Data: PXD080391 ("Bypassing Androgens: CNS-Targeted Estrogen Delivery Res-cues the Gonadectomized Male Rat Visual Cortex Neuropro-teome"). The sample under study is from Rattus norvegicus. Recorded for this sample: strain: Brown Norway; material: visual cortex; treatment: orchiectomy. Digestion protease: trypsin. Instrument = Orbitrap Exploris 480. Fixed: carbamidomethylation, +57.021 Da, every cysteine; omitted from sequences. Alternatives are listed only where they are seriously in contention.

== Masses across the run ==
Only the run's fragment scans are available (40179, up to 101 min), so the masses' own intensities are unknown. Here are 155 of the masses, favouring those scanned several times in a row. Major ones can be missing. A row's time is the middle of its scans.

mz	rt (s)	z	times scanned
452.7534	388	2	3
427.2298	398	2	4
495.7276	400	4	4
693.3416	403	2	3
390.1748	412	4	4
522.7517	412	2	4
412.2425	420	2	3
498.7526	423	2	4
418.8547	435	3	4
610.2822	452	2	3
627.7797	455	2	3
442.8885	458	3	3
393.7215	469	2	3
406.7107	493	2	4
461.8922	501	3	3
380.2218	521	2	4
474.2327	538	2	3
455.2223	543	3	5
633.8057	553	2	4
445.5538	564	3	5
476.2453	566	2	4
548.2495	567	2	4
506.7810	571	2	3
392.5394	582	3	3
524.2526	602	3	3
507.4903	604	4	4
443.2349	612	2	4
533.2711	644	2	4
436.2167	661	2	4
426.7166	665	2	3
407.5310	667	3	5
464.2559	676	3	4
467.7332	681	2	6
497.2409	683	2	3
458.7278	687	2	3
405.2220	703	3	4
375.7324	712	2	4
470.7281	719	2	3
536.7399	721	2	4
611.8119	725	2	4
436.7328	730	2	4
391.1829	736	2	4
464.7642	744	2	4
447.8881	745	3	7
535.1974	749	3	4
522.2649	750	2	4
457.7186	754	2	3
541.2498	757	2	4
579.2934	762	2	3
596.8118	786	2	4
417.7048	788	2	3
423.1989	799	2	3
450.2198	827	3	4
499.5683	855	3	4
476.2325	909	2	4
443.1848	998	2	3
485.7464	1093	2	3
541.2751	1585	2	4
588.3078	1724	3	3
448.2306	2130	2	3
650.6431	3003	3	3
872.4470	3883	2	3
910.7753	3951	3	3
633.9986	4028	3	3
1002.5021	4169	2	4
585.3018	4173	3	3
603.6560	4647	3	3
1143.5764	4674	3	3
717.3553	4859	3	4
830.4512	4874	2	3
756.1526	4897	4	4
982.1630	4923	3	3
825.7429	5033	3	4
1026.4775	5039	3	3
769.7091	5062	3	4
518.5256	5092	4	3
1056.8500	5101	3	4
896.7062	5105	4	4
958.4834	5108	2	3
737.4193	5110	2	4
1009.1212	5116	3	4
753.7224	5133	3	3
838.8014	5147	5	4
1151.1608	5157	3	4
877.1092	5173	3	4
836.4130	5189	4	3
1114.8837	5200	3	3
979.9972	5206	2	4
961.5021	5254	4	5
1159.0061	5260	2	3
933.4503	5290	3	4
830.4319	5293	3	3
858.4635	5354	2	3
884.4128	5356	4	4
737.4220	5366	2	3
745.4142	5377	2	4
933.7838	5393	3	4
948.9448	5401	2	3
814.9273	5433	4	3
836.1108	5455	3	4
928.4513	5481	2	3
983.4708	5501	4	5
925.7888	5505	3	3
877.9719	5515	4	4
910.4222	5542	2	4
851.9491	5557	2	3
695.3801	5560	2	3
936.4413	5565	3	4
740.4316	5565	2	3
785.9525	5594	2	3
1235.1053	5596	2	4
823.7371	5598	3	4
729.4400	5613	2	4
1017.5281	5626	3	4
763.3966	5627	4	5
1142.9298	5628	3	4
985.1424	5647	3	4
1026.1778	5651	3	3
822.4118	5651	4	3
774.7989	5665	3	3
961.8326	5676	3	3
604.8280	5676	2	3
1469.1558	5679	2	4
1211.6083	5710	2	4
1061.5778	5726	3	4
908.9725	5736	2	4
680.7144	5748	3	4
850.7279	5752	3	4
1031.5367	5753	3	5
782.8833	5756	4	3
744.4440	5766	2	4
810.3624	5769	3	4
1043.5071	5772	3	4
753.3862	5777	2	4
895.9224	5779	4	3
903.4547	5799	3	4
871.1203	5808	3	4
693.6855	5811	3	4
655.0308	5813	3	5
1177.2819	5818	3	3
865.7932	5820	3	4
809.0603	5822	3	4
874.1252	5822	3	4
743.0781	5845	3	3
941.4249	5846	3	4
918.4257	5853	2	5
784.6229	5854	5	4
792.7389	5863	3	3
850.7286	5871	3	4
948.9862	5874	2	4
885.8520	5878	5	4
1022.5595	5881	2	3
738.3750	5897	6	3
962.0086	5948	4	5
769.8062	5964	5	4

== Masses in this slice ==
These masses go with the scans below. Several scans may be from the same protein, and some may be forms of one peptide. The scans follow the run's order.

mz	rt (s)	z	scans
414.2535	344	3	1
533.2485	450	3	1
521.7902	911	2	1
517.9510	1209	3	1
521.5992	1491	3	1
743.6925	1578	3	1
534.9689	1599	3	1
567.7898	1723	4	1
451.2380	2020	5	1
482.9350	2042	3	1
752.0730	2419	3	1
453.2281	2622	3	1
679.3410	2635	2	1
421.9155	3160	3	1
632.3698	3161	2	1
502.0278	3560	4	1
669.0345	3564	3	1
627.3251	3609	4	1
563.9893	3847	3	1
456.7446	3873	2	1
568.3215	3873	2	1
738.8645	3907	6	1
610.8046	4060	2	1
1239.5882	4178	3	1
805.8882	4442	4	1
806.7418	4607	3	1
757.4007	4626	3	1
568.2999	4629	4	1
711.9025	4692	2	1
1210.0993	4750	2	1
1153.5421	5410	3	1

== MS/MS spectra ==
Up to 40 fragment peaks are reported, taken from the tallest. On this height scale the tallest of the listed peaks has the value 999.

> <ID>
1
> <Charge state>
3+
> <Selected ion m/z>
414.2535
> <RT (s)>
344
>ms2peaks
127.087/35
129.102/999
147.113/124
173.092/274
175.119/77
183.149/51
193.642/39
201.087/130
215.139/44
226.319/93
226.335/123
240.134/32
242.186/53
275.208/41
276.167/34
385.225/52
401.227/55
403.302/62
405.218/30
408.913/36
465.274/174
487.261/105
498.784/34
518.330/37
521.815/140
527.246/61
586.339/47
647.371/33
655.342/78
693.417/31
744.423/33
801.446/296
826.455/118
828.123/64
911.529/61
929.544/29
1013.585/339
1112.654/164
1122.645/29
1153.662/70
Matches:
#1 KVTTTPGRKPR, strong
From: High mobility group protein HMG-I/HMG-Y (Hmga1, Q8K585)
Peak annotations: [(175.119, "y1"), (498.784, "y9-NH3++"), (693.417, "y6-NH3"), (1013.585, "y9"), (1112.654, "y10")]

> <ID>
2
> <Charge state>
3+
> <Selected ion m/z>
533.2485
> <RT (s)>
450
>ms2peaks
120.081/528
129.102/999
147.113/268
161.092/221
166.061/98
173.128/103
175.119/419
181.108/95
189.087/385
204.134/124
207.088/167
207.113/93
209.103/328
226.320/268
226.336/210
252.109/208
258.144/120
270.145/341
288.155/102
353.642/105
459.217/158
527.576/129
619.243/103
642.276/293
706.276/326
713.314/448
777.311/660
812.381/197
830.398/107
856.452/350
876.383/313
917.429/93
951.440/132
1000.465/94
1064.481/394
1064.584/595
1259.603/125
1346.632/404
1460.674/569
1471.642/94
Matches:
#1 HNSTTSSTSSGGYRR, strong
From: Abl interactor 1 (Abi1, Q9QZM5)
Peak annotations: [(175.119, "y1"), (252.109, "b2"), (527.576, "p-NH3+++"), (1259.603, "y12"), (1346.632, "y13"), (1460.674, "y14")]
Probable second peptide in the scan: STVASCM[Oxidation]HR (2+), giving b2 189.087, b3 288.155, y3 459.217, y4 619.243, y5 706.276, y6 777.311, y7 876.383

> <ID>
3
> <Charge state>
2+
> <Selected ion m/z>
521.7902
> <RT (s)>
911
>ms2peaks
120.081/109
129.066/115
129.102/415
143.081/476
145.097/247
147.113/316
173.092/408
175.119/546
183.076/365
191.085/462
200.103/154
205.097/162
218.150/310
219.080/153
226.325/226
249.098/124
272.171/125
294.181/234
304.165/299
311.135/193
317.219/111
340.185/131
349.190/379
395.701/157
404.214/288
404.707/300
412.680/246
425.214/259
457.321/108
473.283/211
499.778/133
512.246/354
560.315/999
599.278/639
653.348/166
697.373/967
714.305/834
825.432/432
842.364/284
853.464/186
Matches:
#1 TASLNQRPR, strong
From: Abl interactor 1 (Abi1, Q9QZM5)
Peak annotations: [(145.097, "a2"), (173.092, "b2"), (175.119, "y1"), (272.171, "y2"), (653.348, "y5-NH3"), (853.464, "y7-NH3")]
Probable second peptide in the scan: EAQDSSSYR (2+), giving y3 425.214, y4 512.246, y5 599.278, y6 714.305, y7 842.364

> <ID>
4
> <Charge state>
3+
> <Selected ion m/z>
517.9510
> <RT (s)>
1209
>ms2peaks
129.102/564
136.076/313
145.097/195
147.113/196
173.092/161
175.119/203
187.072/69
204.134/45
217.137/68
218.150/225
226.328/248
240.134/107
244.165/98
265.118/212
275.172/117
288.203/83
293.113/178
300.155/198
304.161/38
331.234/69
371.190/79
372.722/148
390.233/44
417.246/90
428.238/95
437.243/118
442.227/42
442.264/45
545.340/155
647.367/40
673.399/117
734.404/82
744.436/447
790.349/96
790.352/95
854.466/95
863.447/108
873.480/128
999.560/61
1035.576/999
Matches:
#1 KQPSKEPSEVPTPK, strong
From: a variant or close relative of High mobility group protein HMG-I/HMG-Y (Hmga1, Q8K585)
Peak annotations: [(129.102, "y1-H2O"), (147.113, "y1"), (240.134, "b2-NH3"), (244.165, "y2"), (442.264, "y4"), (854.466, "y8")]

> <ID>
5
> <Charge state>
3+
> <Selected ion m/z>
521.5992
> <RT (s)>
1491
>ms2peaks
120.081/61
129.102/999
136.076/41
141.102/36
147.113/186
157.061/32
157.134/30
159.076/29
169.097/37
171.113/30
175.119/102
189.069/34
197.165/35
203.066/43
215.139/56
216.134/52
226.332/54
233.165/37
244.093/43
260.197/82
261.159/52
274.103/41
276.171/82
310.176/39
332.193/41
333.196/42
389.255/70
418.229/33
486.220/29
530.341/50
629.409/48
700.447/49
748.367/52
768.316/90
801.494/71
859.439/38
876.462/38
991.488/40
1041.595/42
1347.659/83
Matches:
#1 SKGDALDKCQAELK, strong
From: BAR/IMD domain-containing adapter protein 2 (Baiap2, Q6GMN2)
Peak annotations: [(129.102, "y1-H2O"), (147.113, "y1"), (216.134, "b2"), (260.197, "y2"), (748.367, "y6"), (859.439, "y7-NH3"), (876.462, "y7"), (991.488, "y8"), (1347.659, "y12")]

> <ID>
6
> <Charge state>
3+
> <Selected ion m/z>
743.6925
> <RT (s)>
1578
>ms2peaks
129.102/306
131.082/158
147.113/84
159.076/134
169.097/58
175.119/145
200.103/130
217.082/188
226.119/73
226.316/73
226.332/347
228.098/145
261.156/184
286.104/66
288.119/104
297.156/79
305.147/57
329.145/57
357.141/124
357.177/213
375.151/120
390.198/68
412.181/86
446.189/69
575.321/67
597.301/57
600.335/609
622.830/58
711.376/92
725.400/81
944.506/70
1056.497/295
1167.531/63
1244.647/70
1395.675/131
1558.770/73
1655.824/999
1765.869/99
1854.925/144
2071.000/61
Matches:
#1 ASSEAQPAQDGKDKTDPLENK, very strong
From: Calcium/calmodulin-dependent protein kinase type IV (Camk4, P13234)
Peak annotations: [(129.102, "y1-H2O"), (131.082, "y2++"), (147.113, "y1"), (159.076, "b2"), (169.097, "internal-PA"), (200.103, "internal-AQ"), (217.082, "internal-SE"), (226.119, "internal-QP"), (228.098, "b3-H2O"), (261.156, "y2"), (288.119, "internal-SEA"), (297.156, "internal-AQP"), (329.145, "internal-EAQ"), (357.141, "b4-H2O"), (357.177, "internal-LEN"), (375.151, "b4"), (390.198, "y3"), (412.181, "internal-PAQD"), (446.189, "b5"), (597.301, "internal-PAQDGK"), (600.335, "y5"), (622.830, "y11++"), (944.506, "y8"), (1244.647, "y11"), (1558.770, "y14"), (1655.824, "y15"), (1765.869, "y16-H2O"), (1854.925, "y17"), (2071.000, "y19")]

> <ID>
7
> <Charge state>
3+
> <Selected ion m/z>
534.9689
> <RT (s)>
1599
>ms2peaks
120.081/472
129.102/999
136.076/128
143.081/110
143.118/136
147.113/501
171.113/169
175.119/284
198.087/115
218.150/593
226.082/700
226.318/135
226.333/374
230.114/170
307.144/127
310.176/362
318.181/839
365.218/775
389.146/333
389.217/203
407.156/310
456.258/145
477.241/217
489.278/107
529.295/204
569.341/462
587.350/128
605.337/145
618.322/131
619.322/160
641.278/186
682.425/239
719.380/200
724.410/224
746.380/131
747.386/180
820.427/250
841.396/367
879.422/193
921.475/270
Matches:
#1 REIGILTTNKNTSR, very strong
From: Abl interactor 1 (Abi1, Q9QZM5)
Peak annotations: [(175.119, "y1"), (456.258, "b4"), (477.241, "y4"), (529.295, "p-NH3+++"), (569.341, "b5"), (605.337, "y5"), (682.425, "b6"), (719.380, "y6"), (820.427, "y7"), (921.475, "y8")]

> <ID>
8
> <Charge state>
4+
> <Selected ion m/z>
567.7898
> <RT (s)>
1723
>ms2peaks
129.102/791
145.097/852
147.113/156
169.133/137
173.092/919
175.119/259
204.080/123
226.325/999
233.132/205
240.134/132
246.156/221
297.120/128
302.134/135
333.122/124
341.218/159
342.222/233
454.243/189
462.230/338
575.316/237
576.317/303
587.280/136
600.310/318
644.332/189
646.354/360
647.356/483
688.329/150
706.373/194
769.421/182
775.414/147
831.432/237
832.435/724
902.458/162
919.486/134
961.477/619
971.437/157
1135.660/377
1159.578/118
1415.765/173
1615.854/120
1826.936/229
Matches:
#1 RM[Oxidation]ESSINHISQTVDIHKEK, weak
From: Abl interactor 1 (Abi1, Q9QZM5), if the peptide is right
Peak annotations: [(129.102, "y1-H2O"), (147.113, "y1"), (769.421, "y6"), (971.437, "b8")]

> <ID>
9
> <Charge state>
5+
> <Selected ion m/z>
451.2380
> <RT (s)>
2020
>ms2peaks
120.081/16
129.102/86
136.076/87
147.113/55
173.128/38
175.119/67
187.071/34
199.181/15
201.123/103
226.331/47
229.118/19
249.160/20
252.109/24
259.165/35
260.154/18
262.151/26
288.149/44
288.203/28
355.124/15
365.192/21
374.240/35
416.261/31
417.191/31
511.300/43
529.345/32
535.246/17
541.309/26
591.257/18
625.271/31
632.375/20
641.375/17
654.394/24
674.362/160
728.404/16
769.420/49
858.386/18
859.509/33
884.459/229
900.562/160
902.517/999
Matches:
#1 RMESSINHISQTVDIHKEK, strong
From: Abl interactor 1 (Abi1, Q9QZM5)
Peak annotations: [(129.102, "y1-H2O"), (147.113, "y1"), (260.154, "a2"), (262.151, "y4-H2O++"), (288.149, "b2"), (417.191, "b3"), (541.309, "y4"), (591.257, "b5"), (654.394, "y5"), (769.420, "y6")]

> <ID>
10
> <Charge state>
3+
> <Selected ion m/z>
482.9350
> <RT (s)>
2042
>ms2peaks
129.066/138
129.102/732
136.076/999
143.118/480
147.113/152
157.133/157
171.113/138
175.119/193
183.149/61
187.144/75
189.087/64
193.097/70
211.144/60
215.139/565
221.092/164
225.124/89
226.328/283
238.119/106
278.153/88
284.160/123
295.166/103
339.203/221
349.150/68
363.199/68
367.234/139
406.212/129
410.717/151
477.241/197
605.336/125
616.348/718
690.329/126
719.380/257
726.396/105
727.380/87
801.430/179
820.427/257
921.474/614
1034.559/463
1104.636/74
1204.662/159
Relative to scan 7, this peptide measures about 156.10 Da lighter. Recurring here: that scan's y1, y4, y5, y6, y7 and y8.
Matches:
#1 EIGILTTNKNTSR, very strong
From: Abl interactor 1 (Abi1, Q9QZM5)
Peak annotations: [(175.119, "y1"), (215.139, "a2"), (225.124, "b2-H2O"), (363.199, "y3"), (410.717, "y7++"), (477.241, "y4"), (605.336, "y5"), (719.380, "y6"), (820.427, "y7"), (921.474, "y8"), (1034.559, "y9"), (1204.662, "y11")]

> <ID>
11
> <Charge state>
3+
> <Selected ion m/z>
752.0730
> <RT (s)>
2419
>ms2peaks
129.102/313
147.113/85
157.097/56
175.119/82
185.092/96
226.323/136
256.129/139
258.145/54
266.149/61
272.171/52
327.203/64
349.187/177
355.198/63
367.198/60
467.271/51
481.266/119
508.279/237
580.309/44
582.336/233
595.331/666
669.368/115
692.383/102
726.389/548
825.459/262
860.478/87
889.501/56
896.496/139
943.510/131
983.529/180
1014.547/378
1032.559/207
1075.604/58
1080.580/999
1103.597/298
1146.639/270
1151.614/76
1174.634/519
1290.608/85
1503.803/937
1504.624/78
Matches:
#1 RAPAAQPPATAAAPSAVGSPAAAPR, very strong
From: RCG21454 (Zbed5, A6J0P3)
Peak annotations: [(129.102, "internal-VG-CO"), (157.097, "internal-VG"), (175.119, "y1"), (185.092, "internal-PS"), (256.129, "internal-APS"), (258.145, "internal-SAV"), (266.149, "internal-PPA"), (272.171, "y2"), (355.198, "internal-PSAV"), (367.198, "internal-PPAT"), (467.271, "b5"), (481.266, "b10++"), (582.336, "y6"), (595.331, "b6"), (669.368, "y7"), (692.383, "b7"), (726.389, "y8"), (825.459, "y9"), (860.478, "b9"), (896.496, "y10"), (943.510, "b10-H2O"), (983.529, "y11"), (1014.547, "b11-H2O"), (1032.559, "b11"), (1075.604, "a12"), (1080.580, "y12"), (1103.597, "b12"), (1146.639, "a13"), (1151.614, "y13"), (1174.634, "b13")]

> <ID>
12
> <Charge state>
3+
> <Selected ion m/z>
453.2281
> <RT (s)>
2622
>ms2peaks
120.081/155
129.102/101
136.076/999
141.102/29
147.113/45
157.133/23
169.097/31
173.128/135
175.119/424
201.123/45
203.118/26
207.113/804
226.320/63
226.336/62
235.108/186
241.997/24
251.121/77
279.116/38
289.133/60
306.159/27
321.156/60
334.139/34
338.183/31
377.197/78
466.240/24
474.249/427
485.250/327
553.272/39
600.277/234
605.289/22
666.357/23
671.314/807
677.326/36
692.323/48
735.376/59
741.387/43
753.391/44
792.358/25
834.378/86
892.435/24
Matches:
#1 SIQHSISMPAMR, very strong
From: Tumor protein D52 (Tpd52, A0ABK0LBP7)
Peak annotations: [(173.128, "a2"), (175.119, "y1"), (201.123, "b2"), (289.133, "y2-NH3"), (306.159, "y2"), (377.197, "y3"), (466.240, "b4"), (474.249, "y4"), (553.272, "b5"), (605.289, "y5"), (666.357, "b6"), (692.323, "y6"), (735.376, "b7-H2O"), (753.391, "b7"), (892.435, "y8")]
Probable second peptide in the scan: AYADFYR (2+), giving b2 235.108, y2 338.183, y3 485.250, y4 600.277, y5 671.314, y6 834.378

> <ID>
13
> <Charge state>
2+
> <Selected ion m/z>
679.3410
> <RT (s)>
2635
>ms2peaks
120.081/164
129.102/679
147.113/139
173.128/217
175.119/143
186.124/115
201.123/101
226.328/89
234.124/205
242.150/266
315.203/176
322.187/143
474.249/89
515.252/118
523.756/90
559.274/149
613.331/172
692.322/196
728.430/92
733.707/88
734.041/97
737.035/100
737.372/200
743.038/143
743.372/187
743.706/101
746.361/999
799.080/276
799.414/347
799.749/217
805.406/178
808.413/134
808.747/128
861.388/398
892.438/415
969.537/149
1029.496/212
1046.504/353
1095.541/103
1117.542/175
The same neutral mass as scan 12, in a different charge state and at about the same time. Shared peaks include scan 12's b2, y1, y4, y6 and y8.
Matches:
#1 SIQHSISMPAMR, very strong
From: Tumor protein D52 (Tpd52, A0ABK0LBP7)
Peak annotations: [(173.128, "a2"), (175.119, "y1"), (201.123, "b2"), (474.249, "y4"), (515.252, "y9++"), (692.322, "y6"), (805.406, "y7"), (892.438, "y8"), (1029.496, "y9")]

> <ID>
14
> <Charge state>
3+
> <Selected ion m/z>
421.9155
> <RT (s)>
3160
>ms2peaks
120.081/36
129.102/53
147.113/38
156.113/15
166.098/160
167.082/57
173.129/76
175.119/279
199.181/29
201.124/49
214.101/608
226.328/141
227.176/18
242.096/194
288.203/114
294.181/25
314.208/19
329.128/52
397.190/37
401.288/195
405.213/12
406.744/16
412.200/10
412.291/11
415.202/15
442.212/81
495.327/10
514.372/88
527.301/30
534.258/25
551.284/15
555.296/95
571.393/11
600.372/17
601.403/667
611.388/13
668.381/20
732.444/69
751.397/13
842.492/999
Matches:
#1 KLGITSLQEFK, strong
From: Tumor protein D52 (Tpd52, A0ABK0LBP7)
Peak annotations: [(120.081, "imm F"), (129.102, "y1-H2O"), (147.113, "y1"), (294.181, "y2"), (405.213, "y3-H2O"), (412.291, "b4"), (495.327, "b5-H2O"), (534.258, "y4-NH3"), (551.284, "y4"), (600.372, "b6"), (751.397, "y6")]

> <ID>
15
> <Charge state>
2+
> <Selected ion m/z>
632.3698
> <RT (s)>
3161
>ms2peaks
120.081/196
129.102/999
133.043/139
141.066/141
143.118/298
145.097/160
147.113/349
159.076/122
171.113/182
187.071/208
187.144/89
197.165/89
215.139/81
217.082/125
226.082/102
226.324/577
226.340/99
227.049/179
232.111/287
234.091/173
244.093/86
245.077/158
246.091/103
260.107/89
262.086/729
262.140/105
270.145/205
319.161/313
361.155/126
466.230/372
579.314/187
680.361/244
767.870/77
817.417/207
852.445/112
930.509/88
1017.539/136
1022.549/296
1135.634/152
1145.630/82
Matches:
#1 KLGITSLQEFK, strong
From: Tumor protein D52 (Tpd52, A0ABK0LBP7)
Peak annotations: [(120.081, "imm F"), (129.102, "y1-H2O"), (147.113, "y1"), (852.445, "y7"), (1022.549, "y9"), (1135.634, "y10")]
Probable second peptide in the scan: TCVADENAENCDKSIHTLFGDK (4+), giving b2 262.086, y2 262.140, y3 319.161, b3 361.155, y4 466.230, y5 579.314, y6 680.361, y7 817.417, y8 930.509, y9 1017.539, y10 1145.630

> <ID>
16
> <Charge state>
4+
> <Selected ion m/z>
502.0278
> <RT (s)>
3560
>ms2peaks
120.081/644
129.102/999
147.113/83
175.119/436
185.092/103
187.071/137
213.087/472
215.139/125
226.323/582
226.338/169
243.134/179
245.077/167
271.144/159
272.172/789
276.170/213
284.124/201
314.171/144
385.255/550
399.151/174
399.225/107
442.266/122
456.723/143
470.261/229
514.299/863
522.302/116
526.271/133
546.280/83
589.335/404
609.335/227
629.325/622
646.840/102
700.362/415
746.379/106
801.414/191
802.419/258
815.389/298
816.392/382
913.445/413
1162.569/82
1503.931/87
Matches:
#1 KLEDVKLQAFSHSFSIR, strong
From: Tumor protein D52 (Tpd52, A0ABK0LBP7)
Peak annotations: [(120.081, "imm F"), (175.119, "y1"), (276.170, "b7+++"), (522.302, "y4"), (526.271, "y9++"), (609.335, "y5"), (646.840, "y11++"), (816.392, "y7-NH3"), (1162.569, "y10-NH3")]
Probable second peptide in the scan: FKLEAPDADELPR (3+), giving y2 272.172, y3 385.255, y4 514.299, b5 589.335, y5 629.325, y6 700.362, b7 801.414, y7 815.389

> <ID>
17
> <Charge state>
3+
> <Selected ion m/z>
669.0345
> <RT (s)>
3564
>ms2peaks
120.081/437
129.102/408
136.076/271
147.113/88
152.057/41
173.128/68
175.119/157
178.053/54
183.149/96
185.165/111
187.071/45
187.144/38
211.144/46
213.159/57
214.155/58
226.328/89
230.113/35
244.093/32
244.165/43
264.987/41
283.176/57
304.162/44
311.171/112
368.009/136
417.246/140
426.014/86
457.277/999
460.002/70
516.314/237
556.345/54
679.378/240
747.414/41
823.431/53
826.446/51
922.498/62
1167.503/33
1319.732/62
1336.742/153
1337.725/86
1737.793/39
Matches:
#1 KLEDVKLQAFSHSFSIR, weak
From: Tumor protein D52 (Tpd52, A0ABK0LBP7), if the peptide is right
Peak annotations: [(120.081, "imm F"), (175.119, "y1")]

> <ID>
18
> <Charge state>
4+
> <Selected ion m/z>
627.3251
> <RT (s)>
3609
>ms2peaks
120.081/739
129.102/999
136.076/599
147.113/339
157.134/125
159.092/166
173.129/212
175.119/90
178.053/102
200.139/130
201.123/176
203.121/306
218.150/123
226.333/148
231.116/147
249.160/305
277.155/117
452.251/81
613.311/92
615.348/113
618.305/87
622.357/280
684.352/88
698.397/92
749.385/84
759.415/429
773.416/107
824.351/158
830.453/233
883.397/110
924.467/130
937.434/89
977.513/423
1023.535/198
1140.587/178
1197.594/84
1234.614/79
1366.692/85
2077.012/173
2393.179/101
Matches:
#1 ISTKPRDPDNELYFAHGLFSAK, very strong
From: Phosphatidylinositol-specific phospholipase C, X domain containing 3 (Plcxd3, D4A1H2)
Peak annotations: [(120.081, "imm F"), (129.102, "y1-H2O"), (136.076, "imm Y"), (147.113, "y1"), (173.129, "a2"), (200.139, "y2-H2O"), (201.123, "b2"), (218.150, "y2"), (249.160, "internal-LY-CO"), (277.155, "internal-LY"), (452.251, "y4"), (618.305, "b11-H2O++"), (622.357, "y6"), (759.415, "y7"), (830.453, "y8"), (977.513, "y9"), (1140.587, "y10"), (1366.692, "b12"), (2077.012, "y18"), (2393.179, "y21")]

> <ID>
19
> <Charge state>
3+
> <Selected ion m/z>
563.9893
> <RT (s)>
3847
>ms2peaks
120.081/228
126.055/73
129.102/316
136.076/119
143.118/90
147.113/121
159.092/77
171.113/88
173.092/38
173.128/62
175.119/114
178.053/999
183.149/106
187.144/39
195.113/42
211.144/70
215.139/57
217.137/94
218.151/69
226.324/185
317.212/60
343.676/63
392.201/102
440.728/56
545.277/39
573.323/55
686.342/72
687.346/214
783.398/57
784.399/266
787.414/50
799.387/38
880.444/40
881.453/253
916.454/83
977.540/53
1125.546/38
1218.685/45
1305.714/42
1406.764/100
Matches:
#1 LGITSLQEFKQNIAK, very strong
From: Tumor protein D52 (Tpd52, A0ABK0LBP7)
Peak annotations: [(120.081, "imm F"), (129.102, "y1-H2O"), (143.118, "a2"), (147.113, "y1"), (171.113, "b2"), (218.151, "y2"), (977.540, "y8"), (1218.685, "y10"), (1305.714, "y11"), (1406.764, "y12")]

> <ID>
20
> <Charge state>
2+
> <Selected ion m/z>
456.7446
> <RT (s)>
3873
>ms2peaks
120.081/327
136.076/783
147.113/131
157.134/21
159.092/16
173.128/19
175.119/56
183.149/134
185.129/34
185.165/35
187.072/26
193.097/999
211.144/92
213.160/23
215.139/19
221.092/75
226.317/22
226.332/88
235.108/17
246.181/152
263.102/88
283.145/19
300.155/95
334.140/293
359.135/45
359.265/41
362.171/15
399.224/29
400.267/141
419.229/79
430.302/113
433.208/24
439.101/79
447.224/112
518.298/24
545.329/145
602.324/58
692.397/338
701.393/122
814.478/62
Matches:
#1 GYFDALVK, very strong
From: BAR/IMD domain-containing adapter protein 2 (Baiap2, Q6GMN2)
Peak annotations: [(120.081, "imm F"), (136.076, "imm Y"), (147.113, "y1"), (157.134, "internal-AL-CO"), (185.129, "internal-AL"), (185.165, "internal-LV-CO"), (187.072, "internal-DA"), (193.097, "a2"), (213.160, "internal-LV"), (221.092, "b2"), (235.108, "internal-FD-CO"), (246.181, "y2"), (263.102, "internal-FD"), (300.155, "internal-DAL"), (334.140, "internal-FDA"), (359.265, "y3"), (399.224, "internal-DALV"), (419.229, "y7-H2O++"), (430.302, "y4"), (447.224, "internal-FDAL"), (545.329, "y5"), (692.397, "y6")]

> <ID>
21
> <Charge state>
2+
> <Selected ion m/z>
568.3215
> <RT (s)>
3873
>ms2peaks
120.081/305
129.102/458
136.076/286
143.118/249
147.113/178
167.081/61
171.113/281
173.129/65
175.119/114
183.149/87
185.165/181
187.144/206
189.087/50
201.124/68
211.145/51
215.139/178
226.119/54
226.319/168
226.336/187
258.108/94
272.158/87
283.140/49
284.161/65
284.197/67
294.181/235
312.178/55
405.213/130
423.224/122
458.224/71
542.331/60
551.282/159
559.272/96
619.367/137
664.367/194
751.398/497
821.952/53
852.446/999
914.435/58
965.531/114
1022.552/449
Compared with scan 14, this peptide measures about 128.10 Da lighter. The peaks in common include that scan's y1, y2, y4 and y6. Moved by the same mass: scan 14's b4 to 284.197 (b3 here).
Matches:
#1 LGITSLQEFK, very strong
From: Tumor protein D52 (Tpd52, A0ABK0LBP7)
Peak annotations: [(120.081, "imm F"), (129.102, "y1-H2O"), (143.118, "a2"), (147.113, "y1"), (171.113, "b2"), (173.129, "internal-SL-CO"), (187.144, "internal-IT-CO"), (189.087, "internal-TS"), (201.124, "internal-SL"), (215.139, "internal-IT"), (258.108, "internal-QE"), (284.197, "b3"), (294.181, "y2"), (405.213, "y3-H2O"), (423.224, "y3"), (458.224, "internal-SLQE"), (551.282, "y4"), (664.367, "y5"), (751.398, "y6"), (852.446, "y7"), (965.531, "y8"), (1022.552, "y9")]

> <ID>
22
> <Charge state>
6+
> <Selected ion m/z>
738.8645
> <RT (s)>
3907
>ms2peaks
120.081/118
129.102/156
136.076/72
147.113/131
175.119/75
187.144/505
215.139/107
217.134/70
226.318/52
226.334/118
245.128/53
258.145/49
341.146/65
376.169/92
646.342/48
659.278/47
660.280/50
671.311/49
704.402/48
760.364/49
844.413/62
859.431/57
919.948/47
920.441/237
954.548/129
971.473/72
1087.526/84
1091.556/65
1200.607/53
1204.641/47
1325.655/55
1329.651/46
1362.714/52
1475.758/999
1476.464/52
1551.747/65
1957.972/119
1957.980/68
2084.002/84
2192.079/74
Matches: none found

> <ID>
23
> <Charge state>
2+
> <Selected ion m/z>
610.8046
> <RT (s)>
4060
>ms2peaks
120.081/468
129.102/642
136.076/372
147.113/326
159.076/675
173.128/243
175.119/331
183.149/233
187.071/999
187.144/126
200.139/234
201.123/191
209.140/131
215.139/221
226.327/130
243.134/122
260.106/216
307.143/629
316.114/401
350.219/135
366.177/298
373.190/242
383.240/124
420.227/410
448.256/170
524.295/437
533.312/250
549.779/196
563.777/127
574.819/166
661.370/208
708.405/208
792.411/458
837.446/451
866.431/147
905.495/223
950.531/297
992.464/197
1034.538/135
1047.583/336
Matches:
#1 GEELMQILCK, very strong
From: CD34 antigen (Predicted) (Cd34, A0A0G2K983)
Peak annotations: [(129.102, "y1-H2O"), (147.113, "y1"), (159.076, "a2"), (187.071, "b2"), (307.143, "y2"), (316.114, "b3"), (373.190, "internal-LMQ"), (420.227, "y3"), (533.312, "y4"), (661.370, "y5"), (792.411, "y6"), (905.495, "y7"), (1034.538, "y8")]

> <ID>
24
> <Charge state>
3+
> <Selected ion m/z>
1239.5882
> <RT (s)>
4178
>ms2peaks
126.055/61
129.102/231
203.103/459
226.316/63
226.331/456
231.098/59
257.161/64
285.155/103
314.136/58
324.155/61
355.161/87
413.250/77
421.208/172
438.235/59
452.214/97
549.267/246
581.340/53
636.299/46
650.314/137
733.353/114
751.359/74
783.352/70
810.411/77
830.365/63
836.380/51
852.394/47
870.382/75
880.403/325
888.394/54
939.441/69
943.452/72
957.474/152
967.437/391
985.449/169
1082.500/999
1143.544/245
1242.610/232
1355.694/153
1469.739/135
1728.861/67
Matches:
#1 VGGAKPAGGDFGEVLNSTANATSTTTTEPPPEQTTESP, strong
From: Tumor protein D52 (Tpd52, A0ABK0LBP7)
Peak annotations: [(129.102, "a2"), (203.103, "y2"), (231.098, "internal-TE"), (257.161, "a4"), (285.155, "b4"), (314.136, "y3-H2O"), (324.155, "internal-EPP"), (355.161, "internal-PEQ"), (413.250, "b5"), (421.208, "internal-EPPP"), (452.214, "internal-PPEQ"), (549.267, "internal-PPPEQ"), (581.340, "b7"), (650.314, "internal-PPPEQT"), (810.411, "b10"), (870.382, "y8-H2O"), (888.394, "y8"), (957.474, "b11"), (967.437, "y9-H2O"), (985.449, "y9"), (1082.500, "y10"), (1143.544, "b13"), (1242.610, "b14"), (1355.694, "b15"), (1469.739, "b16"), (1728.861, "b19")]

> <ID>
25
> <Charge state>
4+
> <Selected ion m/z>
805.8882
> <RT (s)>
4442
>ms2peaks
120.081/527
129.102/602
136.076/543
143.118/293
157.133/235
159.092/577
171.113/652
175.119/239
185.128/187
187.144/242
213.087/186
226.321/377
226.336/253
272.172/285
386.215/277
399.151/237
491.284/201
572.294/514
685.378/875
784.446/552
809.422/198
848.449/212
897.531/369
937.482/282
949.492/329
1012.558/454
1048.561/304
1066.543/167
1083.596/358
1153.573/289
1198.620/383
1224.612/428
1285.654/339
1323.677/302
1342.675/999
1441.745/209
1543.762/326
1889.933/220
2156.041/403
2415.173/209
Matches:
#1 EMIGWISLGLNSSGEEELRHWSAM[Oxidation]KESK, very weak
#2 VDFTEEEIN[Deamidated]NMKIELEKYGIQM[Oxidation]PAFSK, very weak
#3 VDFTEEEINN[Deamidated]MKIELEKYGIQM[Oxidation]PAFSK, very weak
Peak annotations (top candidate): [(129.102, "y1-H2O"), (159.092, "imm W"), (491.284, "y4")]

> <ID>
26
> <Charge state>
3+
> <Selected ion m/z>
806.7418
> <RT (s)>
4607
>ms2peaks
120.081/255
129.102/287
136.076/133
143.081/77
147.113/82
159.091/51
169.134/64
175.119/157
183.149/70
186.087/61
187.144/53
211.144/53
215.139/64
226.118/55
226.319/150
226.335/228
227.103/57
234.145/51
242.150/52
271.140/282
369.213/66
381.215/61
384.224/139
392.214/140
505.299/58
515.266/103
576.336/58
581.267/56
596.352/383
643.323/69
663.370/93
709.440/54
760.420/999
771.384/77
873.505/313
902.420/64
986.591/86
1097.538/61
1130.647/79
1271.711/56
Matches:
#1 AAQLMQQMANSNGSILPSALSASK, very strong
From: BAR/IMD domain-containing adapter protein 2 (Baiap2, Q6GMN2)
Peak annotations: [(129.102, "y1-H2O"), (143.081, "b2"), (147.113, "y1"), (183.149, "internal-LP-CO"), (186.087, "internal-AN"), (211.144, "internal-LP"), (234.145, "y2"), (242.150, "internal-QL"), (271.140, "b3"), (369.213, "internal-LPSA"), (384.224, "b4"), (392.214, "y4"), (505.299, "y5"), (515.266, "b5"), (576.336, "y6"), (643.323, "b6"), (663.370, "y7"), (760.420, "y8"), (771.384, "b7"), (873.505, "y9"), (902.420, "b8"), (986.591, "y10"), (1130.647, "y12")]

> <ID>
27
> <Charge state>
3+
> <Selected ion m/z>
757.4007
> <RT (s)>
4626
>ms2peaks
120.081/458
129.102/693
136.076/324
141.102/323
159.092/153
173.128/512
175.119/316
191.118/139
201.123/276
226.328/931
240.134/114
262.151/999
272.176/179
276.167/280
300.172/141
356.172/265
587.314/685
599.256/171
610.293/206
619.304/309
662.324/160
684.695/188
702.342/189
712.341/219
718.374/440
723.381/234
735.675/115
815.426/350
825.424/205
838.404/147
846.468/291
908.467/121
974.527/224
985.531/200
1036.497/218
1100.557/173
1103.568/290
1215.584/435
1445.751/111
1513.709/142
Matches:
#1 AFHNELLTQLEQKVELDSR, very strong
From: BAR/IMD domain-containing adapter protein 2 (Baiap2, Q6GMN2)
Peak annotations: [(120.081, "imm F"), (175.119, "y1"), (191.118, "a2"), (262.151, "y2"), (356.172, "b3"), (599.256, "b5"), (619.304, "y5"), (684.695, "y17+++"), (712.341, "b6"), (718.374, "y6"), (723.381, "y12++"), (825.424, "b7"), (846.468, "y7"), (908.467, "b8-H2O"), (974.527, "y8"), (1103.568, "y9"), (1445.751, "y12")]
Probable second peptide in the scan: LWDDGIIDPVDTR (2+), giving y2 276.167, b2 300.172, y5 587.314, y6 702.342, y7 815.426, y9 985.531, y10 1100.557, y11 1215.584

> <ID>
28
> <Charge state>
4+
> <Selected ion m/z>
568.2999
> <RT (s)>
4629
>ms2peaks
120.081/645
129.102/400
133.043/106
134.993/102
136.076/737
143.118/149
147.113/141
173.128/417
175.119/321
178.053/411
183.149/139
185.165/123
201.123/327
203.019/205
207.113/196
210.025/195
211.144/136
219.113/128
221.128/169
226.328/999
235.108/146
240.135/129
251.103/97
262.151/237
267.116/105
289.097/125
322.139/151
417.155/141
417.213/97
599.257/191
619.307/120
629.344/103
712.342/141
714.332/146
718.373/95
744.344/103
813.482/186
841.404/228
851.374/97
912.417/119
Same neutral mass as scan 27, in a different charge state and at about the same time. The peaks in common include that scan's b5, b6, y1, y2, y5 and y6.
Matches:
#1 AFHNELLTQLEQKVELDSR, strong
From: BAR/IMD domain-containing adapter protein 2 (Baiap2, Q6GMN2)
Peak annotations: [(120.081, "imm F"), (175.119, "y1"), (219.113, "b2"), (262.151, "y2"), (599.257, "b5"), (619.307, "y5"), (712.342, "b6"), (718.373, "y6")]

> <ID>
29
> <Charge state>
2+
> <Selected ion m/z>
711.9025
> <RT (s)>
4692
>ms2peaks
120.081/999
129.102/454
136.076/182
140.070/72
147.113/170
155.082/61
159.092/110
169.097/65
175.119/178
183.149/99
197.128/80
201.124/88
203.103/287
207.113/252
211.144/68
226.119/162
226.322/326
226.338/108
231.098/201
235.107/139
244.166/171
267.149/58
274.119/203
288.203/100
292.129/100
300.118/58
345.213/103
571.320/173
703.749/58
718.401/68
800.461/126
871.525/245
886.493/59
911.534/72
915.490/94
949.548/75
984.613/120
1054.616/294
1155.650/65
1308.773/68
Matches:
#1 GSFFISQVVLTPK, very strong
From: Phosphatidylinositol-specific phospholipase C, X domain containing 3 (Plcxd3, D4A1H2)
Peak annotations: [(120.081, "imm F"), (129.102, "y1-H2O"), (147.113, "y1"), (244.166, "y2"), (274.119, "b3-H2O"), (292.129, "b3"), (345.213, "y3"), (871.525, "y8"), (984.613, "y9")]

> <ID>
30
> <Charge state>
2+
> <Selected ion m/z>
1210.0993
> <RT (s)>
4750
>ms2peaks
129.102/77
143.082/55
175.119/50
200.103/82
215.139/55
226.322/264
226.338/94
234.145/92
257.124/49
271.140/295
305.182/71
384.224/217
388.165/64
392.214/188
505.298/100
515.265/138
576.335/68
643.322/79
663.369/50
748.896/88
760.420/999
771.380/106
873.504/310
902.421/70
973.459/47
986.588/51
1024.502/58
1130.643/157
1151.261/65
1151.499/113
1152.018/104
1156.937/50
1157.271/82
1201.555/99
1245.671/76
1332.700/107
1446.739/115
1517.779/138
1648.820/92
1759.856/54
Compared with scan 26, the neutral mass is about 0.98 Da heavier. Recurring here: scan 26's y4, y5, y6, y7, y8, y9, y10 and y12.
Matches:
#1 AAQLMQQMANSN[Deamidated]GSILPSALSASK, very strong
From: BAR/IMD domain-containing adapter protein 2 (Baiap2, Q6GMN2)
Peak annotations: [(129.102, "y1-H2O"), (143.082, "b2"), (200.103, "internal-AQ"), (234.145, "y2"), (257.124, "internal-QQ"), (271.140, "b3"), (305.182, "y3"), (384.224, "b4"), (388.165, "internal-MQQ"), (392.214, "y4"), (505.298, "y5"), (515.265, "b5"), (576.335, "y6"), (643.322, "b6"), (663.369, "y7"), (760.420, "y8"), (771.380, "b7"), (873.504, "y9"), (902.421, "b8"), (973.459, "b9"), (986.588, "y10"), (1130.643, "y12"), (1245.671, "y13"), (1332.700, "y14"), (1446.739, "y15"), (1517.779, "y16"), (1648.820, "y17"), (1759.856, "y18-NH3")]

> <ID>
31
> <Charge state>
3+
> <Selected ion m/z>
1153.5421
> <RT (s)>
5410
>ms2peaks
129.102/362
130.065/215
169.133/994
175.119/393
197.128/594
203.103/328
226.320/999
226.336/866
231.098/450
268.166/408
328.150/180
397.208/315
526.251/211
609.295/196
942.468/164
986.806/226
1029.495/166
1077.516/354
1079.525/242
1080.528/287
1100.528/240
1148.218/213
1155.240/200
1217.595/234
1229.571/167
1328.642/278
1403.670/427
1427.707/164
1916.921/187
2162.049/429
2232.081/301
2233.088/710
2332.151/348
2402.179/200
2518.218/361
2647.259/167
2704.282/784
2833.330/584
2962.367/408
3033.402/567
Matches:
#1 TEPVAEEGEDAVAMLSAPETLTEEEQEELRR, weak
From: Tumor protein D52 (Tpd52, A0ABK0LBP7), if the peptide is right
Peak annotations: [(175.119, "y1"), (203.103, "a2"), (231.098, "b2"), (328.150, "b3"), (609.295, "y9++"), (942.468, "y7-NH3"), (1916.921, "y16"), (2232.081, "y19"), (2233.088, "y19 13C"), (2402.179, "y21")]

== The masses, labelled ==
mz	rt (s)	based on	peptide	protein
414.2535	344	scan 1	KVTTTPGRKPR	Hmga1
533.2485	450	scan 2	HNSTTSSTSSGGYRR	Abi1
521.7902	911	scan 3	TASLNQRPR	Abi1
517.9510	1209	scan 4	KQPSKEPSEVPTPK	a variant or close relative of Hmga1
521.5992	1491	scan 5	SKGDALDKCQAELK	Baiap2
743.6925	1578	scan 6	ASSEAQPAQDGKDKTDPLENK	Camk4
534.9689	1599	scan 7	REIGILTTNKNTSR	Abi1
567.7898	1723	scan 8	RM[Oxidation]ESSINHISQTVDIHKEK (uncertain)	Abi1, if the peptide is right
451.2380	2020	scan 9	RMESSINHISQTVDIHKEK	Abi1
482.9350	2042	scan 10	EIGILTTNKNTSR	Abi1
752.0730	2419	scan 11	RAPAAQPPATAAAPSAVGSPAAAPR	Zbed5
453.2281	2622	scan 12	SIQHSISMPAMR	Tpd52
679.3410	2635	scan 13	SIQHSISMPAMR	Tpd52
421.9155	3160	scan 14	KLGITSLQEFK	Tpd52
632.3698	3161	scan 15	KLGITSLQEFK	Tpd52
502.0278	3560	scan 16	KLEDVKLQAFSHSFSIR	Tpd52
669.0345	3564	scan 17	KLEDVKLQAFSHSFSIR (uncertain)	Tpd52, if the peptide is right
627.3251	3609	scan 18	ISTKPRDPDNELYFAHGLFSAK	Plcxd3
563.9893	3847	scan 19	LGITSLQEFKQNIAK	Tpd52
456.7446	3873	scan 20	GYFDALVK	Baiap2
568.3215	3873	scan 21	LGITSLQEFK	Tpd52
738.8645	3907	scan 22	unlabelled	-
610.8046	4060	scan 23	GEELMQILCK	Cd34
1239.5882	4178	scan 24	VGGAKPAGGDFGEVLNSTANATSTTTTEPPPEQTTESP	Tpd52
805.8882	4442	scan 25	EMIGWISLGLNSSGEEELRHWSAM[Oxidation]KESK (only a guess)	-
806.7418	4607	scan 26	AAQLMQQMANSNGSILPSALSASK	Baiap2
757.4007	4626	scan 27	AFHNELLTQLEQKVELDSR	Baiap2
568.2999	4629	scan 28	AFHNELLTQLEQKVELDSR	Baiap2
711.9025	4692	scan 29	GSFFISQVVLTPK	Plcxd3
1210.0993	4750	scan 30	AAQLMQQMANSN[Deamidated]GSILPSALSASK	Baiap2
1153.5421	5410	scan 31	TEPVAEEGEDAVAMLSAPETLTEEEQEELRR (uncertain)	Tpd52, if the peptide is right

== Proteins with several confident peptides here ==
- Scans 1 and 4: 2 peptides of High mobility group protein HMG-I/HMG-Y (Hmga1, Q8K585) or of its close relatives.
- Scans 2, 3, 7, 9 and 10: 5 peptides of Abl interactor 1 (Abi1, Q9QZM5). These scans cover residues 85-103, 107-120, 224-232 and 289-303 of its 476 residues. Scan 8 may belong here too.
- Scans 5, 20, 26, 27, 28 and 30: 4 peptides of BAR/IMD domain-containing adapter protein 2 (Baiap2, Q6GMN2). These scans cover residues 51-58, 96-114, 129-142 and 240-263 of its 535 residues.
- Scans 12, 13, 14, 15, 16, 19, 21 and 24: 6 peptides of Tumor protein D52 (Tpd52, A0ABK0LBP7). These scans cover residues 208-223, 262-290 and 309-346 of its 346 residues. Scans 17 and 31 may belong here too.
- Scans 18 and 29: 2 peptides of Phosphatidylinositol-specific phospholipase C, X domain containing 3 (Plcxd3, D4A1H2). These scans cover residues 99-120 and 240-252 of its 321 residues.